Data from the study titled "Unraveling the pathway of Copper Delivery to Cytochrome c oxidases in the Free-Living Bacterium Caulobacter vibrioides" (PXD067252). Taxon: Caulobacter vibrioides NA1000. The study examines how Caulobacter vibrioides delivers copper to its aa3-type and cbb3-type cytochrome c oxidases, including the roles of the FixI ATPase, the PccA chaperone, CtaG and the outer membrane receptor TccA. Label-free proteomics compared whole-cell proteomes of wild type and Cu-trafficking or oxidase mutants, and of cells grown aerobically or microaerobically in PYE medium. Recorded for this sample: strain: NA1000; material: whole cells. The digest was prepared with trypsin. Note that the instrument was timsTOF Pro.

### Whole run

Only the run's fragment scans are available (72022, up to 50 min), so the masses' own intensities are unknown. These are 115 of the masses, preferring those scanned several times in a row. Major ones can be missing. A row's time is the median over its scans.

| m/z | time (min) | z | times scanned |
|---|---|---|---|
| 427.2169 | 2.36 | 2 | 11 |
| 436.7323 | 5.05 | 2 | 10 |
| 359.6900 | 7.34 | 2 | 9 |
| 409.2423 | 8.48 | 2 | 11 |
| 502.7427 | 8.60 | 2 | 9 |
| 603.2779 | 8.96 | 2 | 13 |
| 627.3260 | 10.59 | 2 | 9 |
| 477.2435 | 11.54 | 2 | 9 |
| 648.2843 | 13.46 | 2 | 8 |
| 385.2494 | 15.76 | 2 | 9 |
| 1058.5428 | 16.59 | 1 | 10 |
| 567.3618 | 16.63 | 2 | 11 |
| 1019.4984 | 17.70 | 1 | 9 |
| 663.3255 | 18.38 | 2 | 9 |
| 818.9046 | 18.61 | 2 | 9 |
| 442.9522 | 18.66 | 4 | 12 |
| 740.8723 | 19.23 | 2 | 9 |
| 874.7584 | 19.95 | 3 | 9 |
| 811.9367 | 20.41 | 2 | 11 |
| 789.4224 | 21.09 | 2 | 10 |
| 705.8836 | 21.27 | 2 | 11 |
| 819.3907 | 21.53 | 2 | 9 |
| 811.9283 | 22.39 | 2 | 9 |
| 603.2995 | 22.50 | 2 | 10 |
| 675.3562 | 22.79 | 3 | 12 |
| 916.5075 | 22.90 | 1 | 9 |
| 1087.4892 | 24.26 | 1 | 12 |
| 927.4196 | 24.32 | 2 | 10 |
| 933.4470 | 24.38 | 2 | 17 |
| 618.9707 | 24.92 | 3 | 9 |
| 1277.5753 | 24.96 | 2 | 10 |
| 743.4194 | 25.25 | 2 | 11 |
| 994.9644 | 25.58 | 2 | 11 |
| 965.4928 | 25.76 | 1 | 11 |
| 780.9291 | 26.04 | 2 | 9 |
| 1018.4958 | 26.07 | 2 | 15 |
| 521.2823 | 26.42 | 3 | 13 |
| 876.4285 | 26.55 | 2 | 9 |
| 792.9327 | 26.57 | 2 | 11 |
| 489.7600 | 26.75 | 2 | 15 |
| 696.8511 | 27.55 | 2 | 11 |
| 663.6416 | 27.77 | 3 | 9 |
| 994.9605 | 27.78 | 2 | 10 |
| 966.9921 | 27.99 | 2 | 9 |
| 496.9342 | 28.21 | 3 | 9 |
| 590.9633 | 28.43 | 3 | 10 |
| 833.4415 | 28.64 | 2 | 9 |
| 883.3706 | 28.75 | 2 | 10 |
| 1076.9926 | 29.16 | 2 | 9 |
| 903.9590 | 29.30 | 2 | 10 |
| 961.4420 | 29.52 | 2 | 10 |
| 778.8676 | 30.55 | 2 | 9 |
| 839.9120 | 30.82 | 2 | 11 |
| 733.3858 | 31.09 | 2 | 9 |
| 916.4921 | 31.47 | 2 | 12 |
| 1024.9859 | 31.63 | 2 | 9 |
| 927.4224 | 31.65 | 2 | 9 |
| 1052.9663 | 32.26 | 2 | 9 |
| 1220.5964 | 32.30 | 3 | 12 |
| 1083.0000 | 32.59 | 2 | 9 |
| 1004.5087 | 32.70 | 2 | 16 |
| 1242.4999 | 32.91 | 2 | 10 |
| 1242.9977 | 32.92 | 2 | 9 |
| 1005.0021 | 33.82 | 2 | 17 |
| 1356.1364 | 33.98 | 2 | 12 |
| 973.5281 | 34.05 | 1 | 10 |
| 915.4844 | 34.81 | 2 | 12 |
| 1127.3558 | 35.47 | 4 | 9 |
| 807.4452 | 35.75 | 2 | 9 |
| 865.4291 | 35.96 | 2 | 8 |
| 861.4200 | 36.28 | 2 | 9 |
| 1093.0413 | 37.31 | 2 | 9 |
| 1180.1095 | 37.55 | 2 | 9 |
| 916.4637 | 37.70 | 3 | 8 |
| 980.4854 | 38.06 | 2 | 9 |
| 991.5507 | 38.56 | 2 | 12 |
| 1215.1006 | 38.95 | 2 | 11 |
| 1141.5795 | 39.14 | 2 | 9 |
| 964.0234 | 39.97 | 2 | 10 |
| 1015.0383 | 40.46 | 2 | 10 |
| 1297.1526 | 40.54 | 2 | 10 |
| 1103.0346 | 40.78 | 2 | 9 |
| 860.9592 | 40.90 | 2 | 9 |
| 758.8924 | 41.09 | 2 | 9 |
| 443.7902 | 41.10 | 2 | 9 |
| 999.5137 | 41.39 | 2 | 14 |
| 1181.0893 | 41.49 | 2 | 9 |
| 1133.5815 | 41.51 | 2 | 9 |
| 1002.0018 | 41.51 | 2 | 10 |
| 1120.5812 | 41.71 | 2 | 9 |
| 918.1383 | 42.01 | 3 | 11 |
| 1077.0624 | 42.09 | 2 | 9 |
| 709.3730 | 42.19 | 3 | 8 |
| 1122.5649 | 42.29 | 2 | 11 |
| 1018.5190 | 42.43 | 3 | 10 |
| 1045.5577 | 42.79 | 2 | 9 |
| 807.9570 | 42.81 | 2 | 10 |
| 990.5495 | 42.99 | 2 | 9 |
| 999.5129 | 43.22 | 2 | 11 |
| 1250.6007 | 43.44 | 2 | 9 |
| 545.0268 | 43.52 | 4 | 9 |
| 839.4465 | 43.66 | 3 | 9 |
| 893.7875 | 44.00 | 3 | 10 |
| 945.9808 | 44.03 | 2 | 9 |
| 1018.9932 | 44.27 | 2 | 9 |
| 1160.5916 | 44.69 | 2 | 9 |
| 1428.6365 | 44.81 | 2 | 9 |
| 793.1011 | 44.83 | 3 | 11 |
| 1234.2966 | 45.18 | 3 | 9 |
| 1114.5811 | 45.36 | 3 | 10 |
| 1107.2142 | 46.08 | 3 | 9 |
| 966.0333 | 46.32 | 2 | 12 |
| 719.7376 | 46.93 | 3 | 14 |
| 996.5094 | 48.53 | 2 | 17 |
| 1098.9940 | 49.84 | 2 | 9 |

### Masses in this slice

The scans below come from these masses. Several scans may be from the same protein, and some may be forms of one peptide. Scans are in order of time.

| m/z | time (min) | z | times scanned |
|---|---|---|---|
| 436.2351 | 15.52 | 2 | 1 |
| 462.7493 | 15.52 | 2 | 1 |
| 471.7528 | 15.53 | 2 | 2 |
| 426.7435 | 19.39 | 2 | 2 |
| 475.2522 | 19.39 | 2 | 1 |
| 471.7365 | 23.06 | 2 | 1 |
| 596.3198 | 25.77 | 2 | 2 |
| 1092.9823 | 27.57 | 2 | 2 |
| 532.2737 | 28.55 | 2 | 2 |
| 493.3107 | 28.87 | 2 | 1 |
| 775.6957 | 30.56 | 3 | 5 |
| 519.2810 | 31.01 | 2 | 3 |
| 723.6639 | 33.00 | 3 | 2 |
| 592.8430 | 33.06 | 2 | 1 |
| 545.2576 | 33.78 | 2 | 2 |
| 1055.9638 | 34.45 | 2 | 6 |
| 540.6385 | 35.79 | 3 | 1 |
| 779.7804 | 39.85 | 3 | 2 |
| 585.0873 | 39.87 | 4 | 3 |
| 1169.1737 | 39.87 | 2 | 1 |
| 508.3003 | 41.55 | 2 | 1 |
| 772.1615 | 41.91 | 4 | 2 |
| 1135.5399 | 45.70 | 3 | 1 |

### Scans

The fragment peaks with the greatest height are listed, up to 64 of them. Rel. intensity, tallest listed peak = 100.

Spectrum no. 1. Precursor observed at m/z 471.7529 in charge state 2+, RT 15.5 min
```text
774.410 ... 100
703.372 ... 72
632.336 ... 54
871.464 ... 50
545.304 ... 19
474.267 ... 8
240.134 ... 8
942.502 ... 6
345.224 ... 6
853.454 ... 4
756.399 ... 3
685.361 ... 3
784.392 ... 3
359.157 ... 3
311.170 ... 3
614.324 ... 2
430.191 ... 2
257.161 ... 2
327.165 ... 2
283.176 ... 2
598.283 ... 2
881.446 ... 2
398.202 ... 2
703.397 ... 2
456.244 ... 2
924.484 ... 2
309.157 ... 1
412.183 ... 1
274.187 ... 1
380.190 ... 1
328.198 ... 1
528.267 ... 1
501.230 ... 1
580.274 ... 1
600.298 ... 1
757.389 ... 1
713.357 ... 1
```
What each peak is:
  774.41 y8
  703.37 y7
  632.34 y6
  871.46 y9
  545.30 y5
  474.27 y4
  240.13 b3
  942.50 precursor
  345.22 y3
  853.45 y9-H2O
  756.40 y8-H2O
  685.36 y7-H2O
  359.16 ASAE internal
  311.17 b4
  614.32 y6-H2O
  257.16 y2-NH3
  327.17 PAAS internal
  283.18 a4
  598.28 b7
  398.20 b5
  274.19 y2
  380.19 b5-H2O
  328.20 y3-NH3
  580.27 b7-H2O
  757.39 y8-NH3
Sequence: APAASAEAVR
Probability: 99%
Could also be: nothing close

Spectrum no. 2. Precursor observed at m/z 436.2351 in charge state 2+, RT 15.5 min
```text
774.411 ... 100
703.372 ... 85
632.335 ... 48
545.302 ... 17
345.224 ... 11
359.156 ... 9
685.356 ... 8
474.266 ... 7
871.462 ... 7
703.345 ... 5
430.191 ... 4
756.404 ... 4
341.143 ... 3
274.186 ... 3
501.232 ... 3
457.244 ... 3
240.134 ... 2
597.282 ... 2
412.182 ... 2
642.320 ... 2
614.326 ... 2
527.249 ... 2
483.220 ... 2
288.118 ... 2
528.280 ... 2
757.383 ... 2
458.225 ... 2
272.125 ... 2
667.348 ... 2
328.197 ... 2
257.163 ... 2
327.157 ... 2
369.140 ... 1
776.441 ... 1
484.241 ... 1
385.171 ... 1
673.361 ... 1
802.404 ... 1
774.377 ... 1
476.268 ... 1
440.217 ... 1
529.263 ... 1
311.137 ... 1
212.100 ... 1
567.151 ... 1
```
Relative to scan 1, this peptide measures about 71.04 Da lighter. The peaks in common include scan 1's y2, y3, y4, y5, y6, y7 and y8. Moved by the same mass: scan 1's b4 to 240.13 (b3 here), b7 to 527.25 (b6 here).
What each peak is:
  774.41 y8
  703.37 y7
  632.34 y6
  545.30 y5
  345.22 y3
  359.16 ASAE internal
  685.36 y7-H2O
  474.27 y4
  871.46 precursor
  756.40 y8-H2O
  274.19 y2
  457.24 y4-NH3
  240.13 b3
  614.33 y6-H2O
  527.25 b6
  288.12 SAE internal
  528.28 y5-NH3
  757.38 y8-NH3
  272.13 AEA internal
  328.20 y3-NH3
  257.16 y2-NH3
Sequence: PAASAEAVR
Probability: 99%
Could also be: nothing close

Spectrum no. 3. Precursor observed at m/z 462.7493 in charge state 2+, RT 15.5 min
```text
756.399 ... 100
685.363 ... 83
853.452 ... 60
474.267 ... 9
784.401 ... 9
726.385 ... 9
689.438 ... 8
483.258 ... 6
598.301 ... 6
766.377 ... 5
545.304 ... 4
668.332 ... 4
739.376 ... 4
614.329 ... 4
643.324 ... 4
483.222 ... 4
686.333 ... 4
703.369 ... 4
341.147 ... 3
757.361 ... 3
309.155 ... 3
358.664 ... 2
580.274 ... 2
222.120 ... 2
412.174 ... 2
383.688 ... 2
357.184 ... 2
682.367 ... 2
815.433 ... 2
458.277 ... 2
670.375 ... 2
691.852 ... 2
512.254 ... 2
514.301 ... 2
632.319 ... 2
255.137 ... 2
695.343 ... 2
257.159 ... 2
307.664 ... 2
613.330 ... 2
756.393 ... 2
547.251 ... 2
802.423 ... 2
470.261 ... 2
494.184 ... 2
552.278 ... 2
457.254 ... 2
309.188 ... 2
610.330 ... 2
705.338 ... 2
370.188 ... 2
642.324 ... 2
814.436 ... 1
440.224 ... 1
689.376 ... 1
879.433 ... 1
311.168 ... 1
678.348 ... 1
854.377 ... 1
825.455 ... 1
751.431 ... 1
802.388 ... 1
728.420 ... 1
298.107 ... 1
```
Relative to scan 1, this peptide measures about 18.01 Da lighter. The peaks in common include that scan's b4, y4 and y5. Shifted by that mass: scan 1's b7 to 580.27, y6 to 614.33, y7 to 685.36, y8 to 756.40, y9 to 853.45.
What each peak is:
  756.40 y8
  685.36 y7
  853.45 y9
  474.27 y4
  545.30 y5
  668.33 y7-NH3
  739.38 y8-NH3
  614.33 y6
  341.15 AS[-18.0106]AE internal
  309.16 PAAS[-18.0106] internal
  580.27 b7
  257.16 y2-NH3
  307.66 y6^2
  552.28 a7
  370.19 y8-NH3^2
  311.17 b4
Sequence: APAAS[-18.0106]AEAVR
Probability: 90%
Could also be: nothing close

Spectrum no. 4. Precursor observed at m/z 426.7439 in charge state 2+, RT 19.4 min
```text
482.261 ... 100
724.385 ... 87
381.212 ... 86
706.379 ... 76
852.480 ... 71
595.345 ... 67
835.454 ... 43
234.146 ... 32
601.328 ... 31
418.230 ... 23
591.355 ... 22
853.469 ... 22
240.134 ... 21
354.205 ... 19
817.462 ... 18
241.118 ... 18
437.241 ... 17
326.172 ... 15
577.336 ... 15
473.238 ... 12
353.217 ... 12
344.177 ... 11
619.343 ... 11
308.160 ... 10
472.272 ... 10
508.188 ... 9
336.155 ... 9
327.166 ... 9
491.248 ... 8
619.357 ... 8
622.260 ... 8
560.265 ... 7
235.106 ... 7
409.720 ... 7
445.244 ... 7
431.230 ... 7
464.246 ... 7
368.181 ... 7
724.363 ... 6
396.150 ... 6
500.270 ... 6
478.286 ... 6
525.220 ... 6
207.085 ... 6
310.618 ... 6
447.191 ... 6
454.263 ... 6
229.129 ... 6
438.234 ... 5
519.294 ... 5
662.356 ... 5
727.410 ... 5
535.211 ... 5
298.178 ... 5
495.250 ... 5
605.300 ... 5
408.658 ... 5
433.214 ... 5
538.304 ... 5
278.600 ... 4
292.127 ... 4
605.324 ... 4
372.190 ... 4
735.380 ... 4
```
What each peak is:
  482.26 y4
  724.39 y6
  381.21 y3
  706.38 b6
  852.48 precursor
  595.35 y5
  234.15 y2
  601.33 b5-H2O
  418.23 precursor-NH3^2
  240.13 b2-H2O
  354.21 b3-NH3
  241.12 b2-NH3
  577.34 y5-H2O
  353.22 b3-H2O
  619.34 b5
  472.27 b4
  336.16 TFS internal
  491.25 EITF internal
  235.11 FS internal
  464.25 y4-H2O
  454.26 b4-H2O
  298.18 y5^2
Sequence: KEITFSK
Probability: 99%
Could also be: nothing close

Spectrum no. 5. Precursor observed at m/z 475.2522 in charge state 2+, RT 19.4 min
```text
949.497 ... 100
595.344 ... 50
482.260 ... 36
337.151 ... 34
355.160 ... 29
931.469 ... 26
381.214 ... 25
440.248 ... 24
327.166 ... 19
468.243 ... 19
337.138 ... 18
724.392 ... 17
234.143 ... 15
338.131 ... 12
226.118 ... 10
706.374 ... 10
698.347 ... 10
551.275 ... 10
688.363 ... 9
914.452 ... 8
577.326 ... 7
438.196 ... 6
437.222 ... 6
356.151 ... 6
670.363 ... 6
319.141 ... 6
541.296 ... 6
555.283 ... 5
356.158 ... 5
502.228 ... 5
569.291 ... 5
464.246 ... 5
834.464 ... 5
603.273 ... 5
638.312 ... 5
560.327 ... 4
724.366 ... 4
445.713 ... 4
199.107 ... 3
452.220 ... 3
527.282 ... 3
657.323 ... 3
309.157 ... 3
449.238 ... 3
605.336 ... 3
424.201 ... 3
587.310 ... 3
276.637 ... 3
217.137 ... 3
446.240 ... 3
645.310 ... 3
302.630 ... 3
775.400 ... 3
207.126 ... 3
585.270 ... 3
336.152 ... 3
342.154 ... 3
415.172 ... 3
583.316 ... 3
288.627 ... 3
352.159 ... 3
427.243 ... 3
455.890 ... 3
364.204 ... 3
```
Against scan 4, this peptide measures about 97.02 Da heavier. The peaks in common include scan 4's y2, y3, y4, y5 and y6. Shifted by that mass: that scan's b4 to 569.29 (b5 here).
What each peak is:
  949.50 precursor
  595.34 y5
  482.26 y4
  337.15 b3-H2O
  355.16 b3
  381.21 y3
  440.25 a4
  327.17 a3
  468.24 b4
  724.39 y6
  234.14 y2
  338.13 b3-NH3
  226.12 b2
  706.37 y6-H2O
  698.35 b6-H2O
  551.28 b5-H2O
  577.33 y5-H2O
  541.30 a5
  569.29 b5
  464.25 y4-H2O
  834.46 y7-H2O
  449.24 ITFS internal
  276.64 b5-NH3^2
  336.15 TFS internal
Sequence: D[-18.0106]KEITFSK
Probability: 55%
Could also be: DKE[-18.0106]ITFSK (30%); none of these (15%)

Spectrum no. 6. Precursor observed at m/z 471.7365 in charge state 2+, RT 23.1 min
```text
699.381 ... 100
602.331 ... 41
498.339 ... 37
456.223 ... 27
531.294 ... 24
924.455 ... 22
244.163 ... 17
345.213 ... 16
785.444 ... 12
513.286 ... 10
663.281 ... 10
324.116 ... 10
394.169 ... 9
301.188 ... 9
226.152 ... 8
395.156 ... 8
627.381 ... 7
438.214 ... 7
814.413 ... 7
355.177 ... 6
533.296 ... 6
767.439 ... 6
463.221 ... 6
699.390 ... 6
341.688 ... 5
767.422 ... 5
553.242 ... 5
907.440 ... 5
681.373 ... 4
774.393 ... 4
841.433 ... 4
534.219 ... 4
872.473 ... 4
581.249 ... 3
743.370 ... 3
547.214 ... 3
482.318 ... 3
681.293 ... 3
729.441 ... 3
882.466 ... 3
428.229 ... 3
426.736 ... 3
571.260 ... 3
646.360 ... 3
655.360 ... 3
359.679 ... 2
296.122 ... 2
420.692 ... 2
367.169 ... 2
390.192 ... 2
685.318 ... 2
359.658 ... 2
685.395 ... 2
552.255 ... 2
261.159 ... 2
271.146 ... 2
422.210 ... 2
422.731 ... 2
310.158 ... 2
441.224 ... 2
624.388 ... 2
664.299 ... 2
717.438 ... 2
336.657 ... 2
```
What each peak is:
  699.38 y6
  602.33 y5
  456.22 PAWT internal
  531.29 y4
  244.16 y2
  345.21 y3
  513.29 y4-H2O
  324.12 b3-NH3
  394.17 b4-H2O
  395.16 b4-NH3
  814.41 y7
  355.18 PAW internal
  463.22 precursor-NH3^2
  341.69 y6-NH3^2
  681.37 y6-H2O
  681.29 b6-H2O
Sequence: QDPAWTPK
Probability: 99%
Could also be: nothing close

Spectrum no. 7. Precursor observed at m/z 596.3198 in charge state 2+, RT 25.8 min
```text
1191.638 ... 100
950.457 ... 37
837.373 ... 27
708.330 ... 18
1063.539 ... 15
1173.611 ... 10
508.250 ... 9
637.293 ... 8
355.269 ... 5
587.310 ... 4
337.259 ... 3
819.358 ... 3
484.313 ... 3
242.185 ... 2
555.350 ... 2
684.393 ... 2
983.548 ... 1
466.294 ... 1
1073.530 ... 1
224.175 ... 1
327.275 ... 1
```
What each peak is:
  1191.64 precursor
  950.46 y8
  837.37 y7
  708.33 y6
  1063.54 y9
  508.25 y4
  637.29 y5
  355.27 b3
  587.31 precursor-H2O^2
  337.26 b3-H2O
  819.36 y7-H2O
  484.31 b4
  242.19 b2
  555.35 b5
  684.39 b6
  224.18 b2-H2O
  327.28 a3
Sequence: KLIEAEGFER
Probability: 99%
Could also be: nothing close

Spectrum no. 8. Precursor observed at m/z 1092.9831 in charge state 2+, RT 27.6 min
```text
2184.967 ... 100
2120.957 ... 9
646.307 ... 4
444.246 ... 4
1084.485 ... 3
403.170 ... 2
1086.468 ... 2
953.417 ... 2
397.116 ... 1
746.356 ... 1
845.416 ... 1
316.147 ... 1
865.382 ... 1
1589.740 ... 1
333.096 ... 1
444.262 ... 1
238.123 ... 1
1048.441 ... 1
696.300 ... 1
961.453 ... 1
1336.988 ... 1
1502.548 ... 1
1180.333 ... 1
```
What each peak is:
  2184.97 precursor
  646.31 y6
  444.25 y4
  1084.49 precursor-NH3^2
  1589.74 y14
Sequence: TYC[+57.0215]GNVGVQYM[+15.9949]HISDPAEK
Probability: 60%
Could also be: none of these (40%)

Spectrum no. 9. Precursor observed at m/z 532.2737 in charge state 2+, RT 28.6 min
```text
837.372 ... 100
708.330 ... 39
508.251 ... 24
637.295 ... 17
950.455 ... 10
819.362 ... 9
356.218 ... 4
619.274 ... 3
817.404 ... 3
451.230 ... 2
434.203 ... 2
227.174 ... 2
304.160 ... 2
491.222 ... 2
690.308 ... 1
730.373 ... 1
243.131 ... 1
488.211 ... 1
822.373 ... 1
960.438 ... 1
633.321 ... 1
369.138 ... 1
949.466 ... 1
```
Relative to scan 7, this peptide measures about 128.09 Da lighter. Shared peaks include that scan's y4, y5, y6, y7 and y8. Moved by the same mass: scan 7's b3 to 227.17 (b2 here), b4 to 356.22 (b3 here).
What each peak is:
  837.37 y7
  708.33 y6
  508.25 y4
  637.30 y5
  950.46 y8
  819.36 y7-H2O
  356.22 b3
  451.23 y3
  434.20 y3-NH3
  227.17 b2
  304.16 y2
  491.22 y4-NH3
  243.13 IE internal
Sequence: LIEAEGFER
Probability: 99%
Could also be: nothing close

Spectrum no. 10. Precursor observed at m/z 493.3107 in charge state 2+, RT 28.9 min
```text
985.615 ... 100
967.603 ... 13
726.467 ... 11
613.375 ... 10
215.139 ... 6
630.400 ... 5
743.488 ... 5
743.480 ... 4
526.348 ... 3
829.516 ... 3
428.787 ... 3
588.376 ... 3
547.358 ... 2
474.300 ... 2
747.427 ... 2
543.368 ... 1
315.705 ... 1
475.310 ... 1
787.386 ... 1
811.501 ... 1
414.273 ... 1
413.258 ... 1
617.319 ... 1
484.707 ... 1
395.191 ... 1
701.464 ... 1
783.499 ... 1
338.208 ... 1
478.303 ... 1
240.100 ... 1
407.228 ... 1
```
What each peak is:
  985.62 precursor
  726.47 y6-NH3
  613.38 y5-NH3
  215.14 a2
  630.40 y5
  743.49 y6
  526.35 y4-NH3
  428.79 y7^2
  543.37 y4
  315.71 y5^2
  811.50 b7
  413.26 y3-NH3
  783.50 a7
  338.21 b3-H2O
Sequence: EILSIVRR
Probability: 99%
Could also be: nothing close

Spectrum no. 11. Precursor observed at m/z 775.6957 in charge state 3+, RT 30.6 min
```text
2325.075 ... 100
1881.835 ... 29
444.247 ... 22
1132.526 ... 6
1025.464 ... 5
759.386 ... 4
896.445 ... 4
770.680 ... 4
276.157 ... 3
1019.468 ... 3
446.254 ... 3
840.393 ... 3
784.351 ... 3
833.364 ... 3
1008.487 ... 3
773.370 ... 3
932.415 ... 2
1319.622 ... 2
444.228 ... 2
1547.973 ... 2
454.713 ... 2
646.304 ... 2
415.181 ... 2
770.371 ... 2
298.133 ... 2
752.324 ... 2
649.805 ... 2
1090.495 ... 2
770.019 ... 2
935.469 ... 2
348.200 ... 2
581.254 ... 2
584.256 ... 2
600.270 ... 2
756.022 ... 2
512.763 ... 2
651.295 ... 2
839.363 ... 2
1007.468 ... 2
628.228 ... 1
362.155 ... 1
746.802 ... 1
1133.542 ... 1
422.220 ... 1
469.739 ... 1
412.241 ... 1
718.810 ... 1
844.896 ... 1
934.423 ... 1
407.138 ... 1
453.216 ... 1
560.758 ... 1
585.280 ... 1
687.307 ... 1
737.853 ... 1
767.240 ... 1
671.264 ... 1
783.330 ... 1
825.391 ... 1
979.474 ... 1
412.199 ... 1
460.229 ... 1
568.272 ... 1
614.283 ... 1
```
What each peak is:
  2325.08 precursor
  1881.84 b16
  444.25 y4
  1025.46 b18^2
  759.39 y7
  896.45 y8
  276.16 y2
  840.39 b14^2
  833.36 b7-H2O
  932.42 b16-H2O^2
  454.71 b8^2
  646.30 y6
  752.32 b6
  649.81 b11^2
  770.02 precursor-NH3^3
  581.25 b4
  651.30 y11-NH3^2
  1007.47 b9
  737.85 y13^2
  979.47 a9
  568.27 b10^2
Sequence: RTYC[+57.0215]GNVGVQYMHISDPAEK
Probability: 99%
Could also be: nothing close

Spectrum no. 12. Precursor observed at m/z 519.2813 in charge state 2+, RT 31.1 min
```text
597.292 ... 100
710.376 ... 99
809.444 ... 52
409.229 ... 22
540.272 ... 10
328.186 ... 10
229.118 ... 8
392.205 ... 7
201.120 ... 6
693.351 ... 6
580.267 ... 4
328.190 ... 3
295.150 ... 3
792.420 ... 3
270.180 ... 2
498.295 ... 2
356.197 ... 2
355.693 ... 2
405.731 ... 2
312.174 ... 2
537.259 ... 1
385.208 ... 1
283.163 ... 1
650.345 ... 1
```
What each peak is:
  597.29 y5
  710.38 y6
  809.44 y7
  409.23 y3
  540.27 y4
  328.19 b3
  229.12 b2
  392.21 y3-NH3
  201.12 a2
  693.35 y6-NH3
  580.27 y5-NH3
  295.15 y2-NH3
  792.42 y7-NH3
  270.18 VLG internal
  498.30 b5
  355.69 y6^2
  312.17 y2
Sequence: DIVLGMPHR
Probability: 99%
Could also be: nothing close

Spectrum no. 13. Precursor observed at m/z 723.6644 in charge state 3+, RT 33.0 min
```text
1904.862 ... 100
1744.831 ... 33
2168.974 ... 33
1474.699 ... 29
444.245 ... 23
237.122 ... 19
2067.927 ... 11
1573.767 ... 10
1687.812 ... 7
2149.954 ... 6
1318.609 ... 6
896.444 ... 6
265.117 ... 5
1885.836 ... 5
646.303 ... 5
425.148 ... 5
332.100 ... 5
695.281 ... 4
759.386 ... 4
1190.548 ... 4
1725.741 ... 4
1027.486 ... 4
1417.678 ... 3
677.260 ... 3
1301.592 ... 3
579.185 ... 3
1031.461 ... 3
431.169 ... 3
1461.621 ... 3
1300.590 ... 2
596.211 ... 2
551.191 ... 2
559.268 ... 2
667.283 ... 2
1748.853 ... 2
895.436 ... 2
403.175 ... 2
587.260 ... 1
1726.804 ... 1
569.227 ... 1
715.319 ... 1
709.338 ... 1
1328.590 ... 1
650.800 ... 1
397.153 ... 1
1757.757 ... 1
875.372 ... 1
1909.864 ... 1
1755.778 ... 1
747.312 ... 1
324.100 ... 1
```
Against scan 11, the neutral mass is about 156.09 Da lighter. Recurring here: that scan's y4, y6, y7 and y8. Shifted by that mass: scan 11's b16 to 1725.74 (b15 here).
What each peak is:
  1904.86 y17
  1744.83 y16
  2168.97 precursor
  1474.70 y13
  444.25 y4
  237.12 a2
  2067.93 y18
  1573.77 y14
  1687.81 y15
  1318.61 y11
  896.44 y8
  265.12 b2
  646.30 y6
  425.15 b3
  332.10 C[+57.0215]GN internal
  695.28 b6
  759.39 y7
  1190.55 y10
  1725.74 b15
  1027.49 y9
  1417.68 y12
  1301.59 y11-NH3
  579.19 b5-NH3
  431.17 C[+57.0215]GNV internal
  1300.59 y11-H2O
  596.21 b5
  559.27 y5
  667.28 a6
  587.26 y10-NH3^2
  1726.80 y16-H2O
  709.34 y12^2
  650.80 y11-H2O^2
  397.15 a3
  324.10 YC[+57.0215] internal
Sequence: TYC[+57.0215]GNVGVQYMHISDPAEK
Probability: 99%
Could also be: nothing close

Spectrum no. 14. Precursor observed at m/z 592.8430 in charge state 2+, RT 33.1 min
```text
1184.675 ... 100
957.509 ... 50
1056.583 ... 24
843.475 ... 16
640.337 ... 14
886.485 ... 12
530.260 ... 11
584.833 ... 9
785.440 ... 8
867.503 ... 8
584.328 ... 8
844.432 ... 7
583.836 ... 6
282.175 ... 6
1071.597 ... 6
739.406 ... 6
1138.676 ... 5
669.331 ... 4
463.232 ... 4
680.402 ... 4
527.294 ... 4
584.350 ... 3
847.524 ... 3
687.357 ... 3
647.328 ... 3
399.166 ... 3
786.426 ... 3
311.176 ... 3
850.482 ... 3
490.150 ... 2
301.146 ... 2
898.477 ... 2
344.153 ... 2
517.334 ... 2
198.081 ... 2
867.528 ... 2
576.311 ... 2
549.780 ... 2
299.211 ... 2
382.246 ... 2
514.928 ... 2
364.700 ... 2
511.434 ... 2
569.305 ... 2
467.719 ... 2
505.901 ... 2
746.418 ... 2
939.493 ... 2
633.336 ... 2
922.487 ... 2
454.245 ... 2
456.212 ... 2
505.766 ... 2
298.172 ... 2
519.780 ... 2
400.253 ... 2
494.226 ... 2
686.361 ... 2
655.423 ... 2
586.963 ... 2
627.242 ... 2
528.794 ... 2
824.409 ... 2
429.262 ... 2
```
What each peak is:
  1184.68 precursor
  957.51 y8
  1056.58 y9
  886.49 y7
  530.26 y4
  584.83 precursor-NH3^2 M+1
  867.50 b8
  584.33 precursor-NH3^2
  583.84 precursor-H2O^2
  669.33 y5-NH3
  527.29 b9^2
  399.17 PDW internal
  850.48 b8-NH3
  299.21 b3
  382.25 b4-H2O
  939.49 y8-H2O
  400.25 b4
  686.36 y5
  655.42 b6
  528.79 y9^2
Sequence: KVATVRPDWL
Probability: 99%
Could also be: nothing close

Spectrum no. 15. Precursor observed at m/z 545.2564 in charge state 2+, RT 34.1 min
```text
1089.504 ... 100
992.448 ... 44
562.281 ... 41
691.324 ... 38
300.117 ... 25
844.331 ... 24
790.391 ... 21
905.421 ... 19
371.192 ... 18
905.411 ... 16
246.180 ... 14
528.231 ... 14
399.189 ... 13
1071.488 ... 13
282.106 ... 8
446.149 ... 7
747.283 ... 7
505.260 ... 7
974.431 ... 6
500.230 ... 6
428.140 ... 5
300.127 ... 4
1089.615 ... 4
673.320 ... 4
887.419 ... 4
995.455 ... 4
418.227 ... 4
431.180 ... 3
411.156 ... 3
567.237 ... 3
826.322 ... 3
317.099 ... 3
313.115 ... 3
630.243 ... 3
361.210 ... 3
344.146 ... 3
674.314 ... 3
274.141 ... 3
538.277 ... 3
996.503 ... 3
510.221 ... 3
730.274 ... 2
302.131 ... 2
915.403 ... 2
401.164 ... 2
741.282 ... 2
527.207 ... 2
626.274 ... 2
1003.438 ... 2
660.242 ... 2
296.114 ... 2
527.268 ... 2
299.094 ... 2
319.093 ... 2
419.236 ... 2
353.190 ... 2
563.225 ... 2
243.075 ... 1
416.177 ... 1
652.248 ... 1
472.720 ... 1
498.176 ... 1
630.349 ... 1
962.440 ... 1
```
What each peak is:
  1089.50 precursor
  992.45 y10
  562.28 y6
  691.32 y7
  300.12 b3
  844.33 b9
  790.39 y8
  905.42 y9
  371.19 a4
  246.18 y2
  528.23 b5
  399.19 b4
  282.11 b3-H2O
  505.26 y5
  974.43 y10-H2O
  500.23 a5
  673.32 y7-H2O
  887.42 y9-H2O
  418.23 y4
  567.24 b6-H2O
  826.32 b9-H2O
  361.21 y3
  344.15 DVE internal
  510.22 b5-H2O
  401.16 DVEG internal
Sequence: PSDVEGSGDVK
Probability: 99%
Could also be: nothing close

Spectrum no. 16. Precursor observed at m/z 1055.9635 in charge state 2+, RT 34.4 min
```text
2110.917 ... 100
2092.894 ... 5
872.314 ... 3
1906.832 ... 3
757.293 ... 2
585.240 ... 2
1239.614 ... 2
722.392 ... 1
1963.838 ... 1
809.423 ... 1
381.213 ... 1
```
What each peak is:
  2110.92 precursor
  872.31 b8
  1906.83 y17
  757.29 b7
  585.24 b5
  1239.61 y11
  722.39 y6
  1963.84 y18
  809.42 y7
  381.21 y3
Sequence: FGHNEGDDPTMTSPLMYAK
Probability: 90%
Could also be: nothing close

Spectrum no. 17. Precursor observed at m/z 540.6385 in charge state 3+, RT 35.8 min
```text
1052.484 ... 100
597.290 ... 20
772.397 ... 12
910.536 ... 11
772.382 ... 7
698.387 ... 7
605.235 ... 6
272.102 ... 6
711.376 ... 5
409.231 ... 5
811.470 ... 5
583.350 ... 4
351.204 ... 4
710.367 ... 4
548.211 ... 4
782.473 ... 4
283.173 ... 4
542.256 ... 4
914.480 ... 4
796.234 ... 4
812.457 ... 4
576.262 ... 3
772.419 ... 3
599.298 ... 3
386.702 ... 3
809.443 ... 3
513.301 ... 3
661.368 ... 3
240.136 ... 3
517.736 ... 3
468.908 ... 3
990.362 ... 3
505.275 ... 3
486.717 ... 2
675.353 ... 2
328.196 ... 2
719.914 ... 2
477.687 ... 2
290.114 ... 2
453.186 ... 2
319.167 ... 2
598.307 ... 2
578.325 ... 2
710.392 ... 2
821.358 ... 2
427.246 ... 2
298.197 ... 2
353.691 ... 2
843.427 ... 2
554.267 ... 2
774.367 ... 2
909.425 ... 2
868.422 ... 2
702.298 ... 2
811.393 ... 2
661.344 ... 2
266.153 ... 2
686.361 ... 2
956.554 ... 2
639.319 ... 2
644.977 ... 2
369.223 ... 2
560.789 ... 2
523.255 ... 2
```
Compared with scan 12, the neutral mass is about 582.35 Da heavier. Shared peaks include that scan's y3, y5, y6 and y7. Moved by the same mass: scan 12's b2 to 811.47 (b9 here), b3 to 910.54 (b10 here).
What each peak is:
  597.29 y5
  910.54 b10
  698.39 b8
  409.23 y3
  811.47 b9
  583.35 b7
  710.37 y6
  283.17 b7-H2O^2
  809.44 y7
  661.37 y12^2
  523.26 y4-NH3
Sequence: GGALGVKDIVLGMPHR
Probability: 90%
Could also be: nothing close

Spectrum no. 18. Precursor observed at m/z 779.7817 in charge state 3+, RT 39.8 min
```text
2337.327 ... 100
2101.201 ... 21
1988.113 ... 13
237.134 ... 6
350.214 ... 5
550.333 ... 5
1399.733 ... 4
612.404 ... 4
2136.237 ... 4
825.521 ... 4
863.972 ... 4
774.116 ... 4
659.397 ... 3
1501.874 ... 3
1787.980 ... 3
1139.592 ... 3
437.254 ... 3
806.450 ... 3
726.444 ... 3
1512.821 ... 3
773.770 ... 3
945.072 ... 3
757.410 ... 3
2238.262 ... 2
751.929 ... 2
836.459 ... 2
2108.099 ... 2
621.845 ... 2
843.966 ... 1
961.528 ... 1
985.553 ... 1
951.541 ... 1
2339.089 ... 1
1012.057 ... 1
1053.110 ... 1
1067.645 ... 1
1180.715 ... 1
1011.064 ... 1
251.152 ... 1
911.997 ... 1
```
What each peak is:
  2337.33 precursor
  2101.20 y20
  1988.11 y19
  237.13 b2
  350.21 b3
  550.33 b5
  1399.73 b13
  612.40 y6
  825.52 y8
  774.12 precursor-NH3^3
  659.40 y12^2
  1501.87 y14
  1787.98 y17
  1139.59 b11-H2O
  437.25 b4
  806.45 b15^2
  726.44 y7
  1512.82 b14
  773.77 precursor-H2O^3
  2238.26 y21
  836.46 b8
  843.97 y16^2
  961.53 b18^2
  985.55 y19-H2O^2
  1067.65 y10
  1180.72 y11
  1011.06 b19^2
  251.15 HL internal
  912.00 b17^2
Sequence: VHLSLTANPSHLEIVNPVVIGK
Probability: 99%
Could also be: nothing close

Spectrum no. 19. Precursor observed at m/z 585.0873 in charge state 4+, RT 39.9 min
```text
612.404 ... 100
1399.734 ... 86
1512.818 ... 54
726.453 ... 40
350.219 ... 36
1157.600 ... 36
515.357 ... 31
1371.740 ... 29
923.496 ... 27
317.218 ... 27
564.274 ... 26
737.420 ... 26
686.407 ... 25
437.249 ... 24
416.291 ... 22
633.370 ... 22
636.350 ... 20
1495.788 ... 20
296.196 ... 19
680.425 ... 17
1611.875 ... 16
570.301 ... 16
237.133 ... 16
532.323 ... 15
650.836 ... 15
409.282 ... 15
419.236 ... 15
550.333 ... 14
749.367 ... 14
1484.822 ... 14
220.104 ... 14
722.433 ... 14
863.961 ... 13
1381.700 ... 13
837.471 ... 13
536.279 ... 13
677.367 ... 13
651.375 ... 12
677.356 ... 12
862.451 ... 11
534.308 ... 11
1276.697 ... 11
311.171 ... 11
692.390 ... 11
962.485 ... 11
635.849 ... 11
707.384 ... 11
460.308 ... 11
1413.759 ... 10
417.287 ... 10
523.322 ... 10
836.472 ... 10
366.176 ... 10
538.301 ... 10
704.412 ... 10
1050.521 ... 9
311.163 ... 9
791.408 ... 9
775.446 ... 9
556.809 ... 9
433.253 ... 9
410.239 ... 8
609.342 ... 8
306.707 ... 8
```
The same neutral mass as scan 18, at another charge and at about the same time. Recurring here: scan 18's b3, b4, b5, b8, b13, b14, y6 and y7.
What each peak is:
  612.40 y6
  1399.73 b13
  1512.82 b14
  726.45 y7
  350.22 b3
  1157.60 b11
  515.36 y5
  1371.74 a13
  317.22 y3
  564.27 PSHLE internal
  437.25 b4
  416.29 y4
  633.37 b6-H2O
  1495.79 b14-NH3
  296.20 PVV internal
  1611.88 b15
  570.30 b11-H2O^2
  237.13 b2
  532.32 b5-H2O
  409.28 PVVI internal
  419.24 b4-H2O
  550.33 b5
  1484.82 y14-NH3
  722.43 b7
  1381.70 b13-H2O
  677.37 PSHLEI internal
  651.38 b6
  311.17 VNP internal
  635.85 b12^2
  836.47 b8
  704.41 b7-H2O
  410.24 VNPV internal
  306.71 y6^2
Sequence: VHLSLTANPSHLEIVNPVVIGK
Probability: 99%
Could also be: nothing close

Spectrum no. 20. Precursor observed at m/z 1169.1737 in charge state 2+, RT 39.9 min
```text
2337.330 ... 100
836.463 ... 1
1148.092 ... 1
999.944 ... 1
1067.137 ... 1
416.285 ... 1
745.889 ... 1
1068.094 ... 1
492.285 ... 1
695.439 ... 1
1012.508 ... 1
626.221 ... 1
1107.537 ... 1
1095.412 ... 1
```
What each peak is:
  2337.33 precursor
  836.46 b8
  416.29 y4
Sequence: VHLSLTANPSHLEIVNPVVIGK
Probability: 60%
Could also be: none of these (40%)

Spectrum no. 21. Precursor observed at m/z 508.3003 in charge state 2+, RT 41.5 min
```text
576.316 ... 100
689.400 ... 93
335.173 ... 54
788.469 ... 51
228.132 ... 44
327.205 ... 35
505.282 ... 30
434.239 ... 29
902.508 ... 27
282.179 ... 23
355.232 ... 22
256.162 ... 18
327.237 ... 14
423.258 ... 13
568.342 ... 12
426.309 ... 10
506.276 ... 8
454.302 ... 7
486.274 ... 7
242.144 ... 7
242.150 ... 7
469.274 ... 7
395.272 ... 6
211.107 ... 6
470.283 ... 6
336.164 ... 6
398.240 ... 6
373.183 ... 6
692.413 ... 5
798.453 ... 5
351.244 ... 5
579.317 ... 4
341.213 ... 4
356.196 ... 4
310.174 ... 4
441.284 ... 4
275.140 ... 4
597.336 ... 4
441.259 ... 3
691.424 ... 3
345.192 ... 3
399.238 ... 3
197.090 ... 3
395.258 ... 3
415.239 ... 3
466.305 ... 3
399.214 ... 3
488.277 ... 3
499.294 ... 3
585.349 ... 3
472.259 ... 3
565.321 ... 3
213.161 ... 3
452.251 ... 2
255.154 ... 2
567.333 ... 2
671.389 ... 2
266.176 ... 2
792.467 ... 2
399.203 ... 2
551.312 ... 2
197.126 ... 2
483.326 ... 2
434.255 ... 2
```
What each peak is:
  576.32 y6
  689.40 y7
  335.17 y3
  788.47 y8
  228.13 b2
  327.21 b3
  505.28 y5
  434.24 y4
  902.51 y9
  355.23 VLAA internal
  423.26 b4-NH3
  242.15 AAV internal
  211.11 b2-NH3
  398.24 NVLA internal
  310.17 b3-NH3
  499.29 precursor-H2O^2
  213.16 VL internal
Sequence: LNVLAAVMGK
Probability: 99%
Could also be: nothing close

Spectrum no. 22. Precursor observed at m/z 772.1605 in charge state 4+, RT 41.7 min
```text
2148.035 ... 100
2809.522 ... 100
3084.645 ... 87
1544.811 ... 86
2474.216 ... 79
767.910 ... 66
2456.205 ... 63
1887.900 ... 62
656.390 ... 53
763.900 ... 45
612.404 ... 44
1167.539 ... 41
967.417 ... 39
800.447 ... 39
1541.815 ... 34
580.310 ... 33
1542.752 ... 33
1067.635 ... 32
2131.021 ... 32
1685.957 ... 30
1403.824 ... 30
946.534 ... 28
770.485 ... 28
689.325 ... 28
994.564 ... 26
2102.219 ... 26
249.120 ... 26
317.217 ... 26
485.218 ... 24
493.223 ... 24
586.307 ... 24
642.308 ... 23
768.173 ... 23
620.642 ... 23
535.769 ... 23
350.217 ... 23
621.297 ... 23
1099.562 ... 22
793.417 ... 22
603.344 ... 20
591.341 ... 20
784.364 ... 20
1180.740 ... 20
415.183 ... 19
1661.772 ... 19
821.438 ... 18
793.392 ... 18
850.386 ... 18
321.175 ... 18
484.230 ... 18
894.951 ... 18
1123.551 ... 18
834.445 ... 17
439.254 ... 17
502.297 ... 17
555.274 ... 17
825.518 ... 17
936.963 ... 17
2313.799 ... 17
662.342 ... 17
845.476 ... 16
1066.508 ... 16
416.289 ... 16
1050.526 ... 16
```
Relative to scan 18, this peptide measures about 748.29 Da heavier. Shared peaks include that scan's y6, y8, y10 and y11. Moved by the same mass: scan 18's b13 to 2148.04 (b19 here).
What each peak is:
  2148.04 b19
  2809.52 y26
  2474.22 b22
  767.91 precursor-NH3^4
  2456.21 b22-H2O
  1887.90 b17-H2O
  612.40 y6
  1167.54 b10-H2O
  967.42 b8-H2O
  1067.64 y10
  2131.02 b19-NH3
  994.56 y19^2
  249.12 a2
  317.22 y3
  493.22 b8^2
  350.22 VHL internal
  784.36 b14-NH3^2
  1180.74 y11
  825.52 y8
  416.29 y4
Sequence: EFDDNKVHLSLTANPSHLEIVNPVVIGK
Probability: 90%
Could also be: nothing close

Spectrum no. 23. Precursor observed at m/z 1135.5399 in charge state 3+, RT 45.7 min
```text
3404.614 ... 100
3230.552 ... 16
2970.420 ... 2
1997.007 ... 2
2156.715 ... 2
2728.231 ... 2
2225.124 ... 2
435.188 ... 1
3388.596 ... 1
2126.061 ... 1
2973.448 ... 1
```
What each peak is:
  3404.61 precursor
  3230.55 y30
  2970.42 y28
  1997.01 y19
  2225.12 y21
  435.19 b4
  2126.06 y20
Sequence: SSPYPSDMALMVEAPIFHVNGDDPEAVVFAAK
Probability: 60%
Could also be: none of these (40%)

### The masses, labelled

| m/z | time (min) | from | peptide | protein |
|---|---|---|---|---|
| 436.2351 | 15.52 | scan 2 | PAASAEAVR | sucA |
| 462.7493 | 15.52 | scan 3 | APAAS[-18.0106]AEAVR | sucA |
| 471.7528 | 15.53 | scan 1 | APAASAEAVR | sucA |
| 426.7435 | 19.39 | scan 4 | KEITFSK | sucA |
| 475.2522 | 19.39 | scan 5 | D[-18.0106]KEITFSK (site uncertain) | sucA |
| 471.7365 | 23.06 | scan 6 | QDPAWTPK | sucA |
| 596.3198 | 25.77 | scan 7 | KLIEAEGFER | sucA |
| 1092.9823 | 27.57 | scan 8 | TYC[+57.0215]GNVGVQYM[+15.9949]HISDPAEK (uncertain) | sucA, if the peptide is right |
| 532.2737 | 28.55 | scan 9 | LIEAEGFER | sucA |
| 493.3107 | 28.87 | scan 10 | EILSIVRR | sucA |
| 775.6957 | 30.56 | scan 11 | RTYC[+57.0215]GNVGVQYMHISDPAEK | sucA |
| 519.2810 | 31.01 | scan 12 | DIVLGMPHR | sucA |
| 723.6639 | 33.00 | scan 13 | TYC[+57.0215]GNVGVQYMHISDPAEK | sucA |
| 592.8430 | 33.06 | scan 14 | KVATVRPDWL | sucA |
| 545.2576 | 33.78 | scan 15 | PSDVEGSGDVK | sucA |
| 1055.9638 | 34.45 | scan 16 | FGHNEGDDPTMTSPLMYAK | sucA |
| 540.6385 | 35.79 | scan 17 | GGALGVKDIVLGMPHR | sucA |
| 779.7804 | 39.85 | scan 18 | VHLSLTANPSHLEIVNPVVIGK | sucA |
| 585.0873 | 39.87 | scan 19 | VHLSLTANPSHLEIVNPVVIGK | sucA |
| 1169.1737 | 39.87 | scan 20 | VHLSLTANPSHLEIVNPVVIGK (uncertain) | sucA, if the peptide is right |
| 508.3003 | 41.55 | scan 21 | LNVLAAVMGK | sucA |
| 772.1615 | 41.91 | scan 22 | EFDDNKVHLSLTANPSHLEIVNPVVIGK | sucA |
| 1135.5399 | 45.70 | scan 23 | SSPYPSDMALMVEAPIFHVNGDDPEAVVFAAK (uncertain) | sucA, if the peptide is right |

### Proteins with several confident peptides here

- Scans 1, 2, 3, 4, 5, 6, 7, 9, 10, 11, 12, 13, 14, 15, 16, 17, 18, 19, 21 and 22: 18 peptides of 2-oxoglutarate dehydrogenase E1 component (sucA, A0A0H3C4B5). These scans cover residues 63-80, 106-115, 186-212, 223-230, 239-248, 279-294, 297-306, 322-332, 342-369 and 497-515 of its 987 residues. Scans 8, 20 and 23 may belong here too.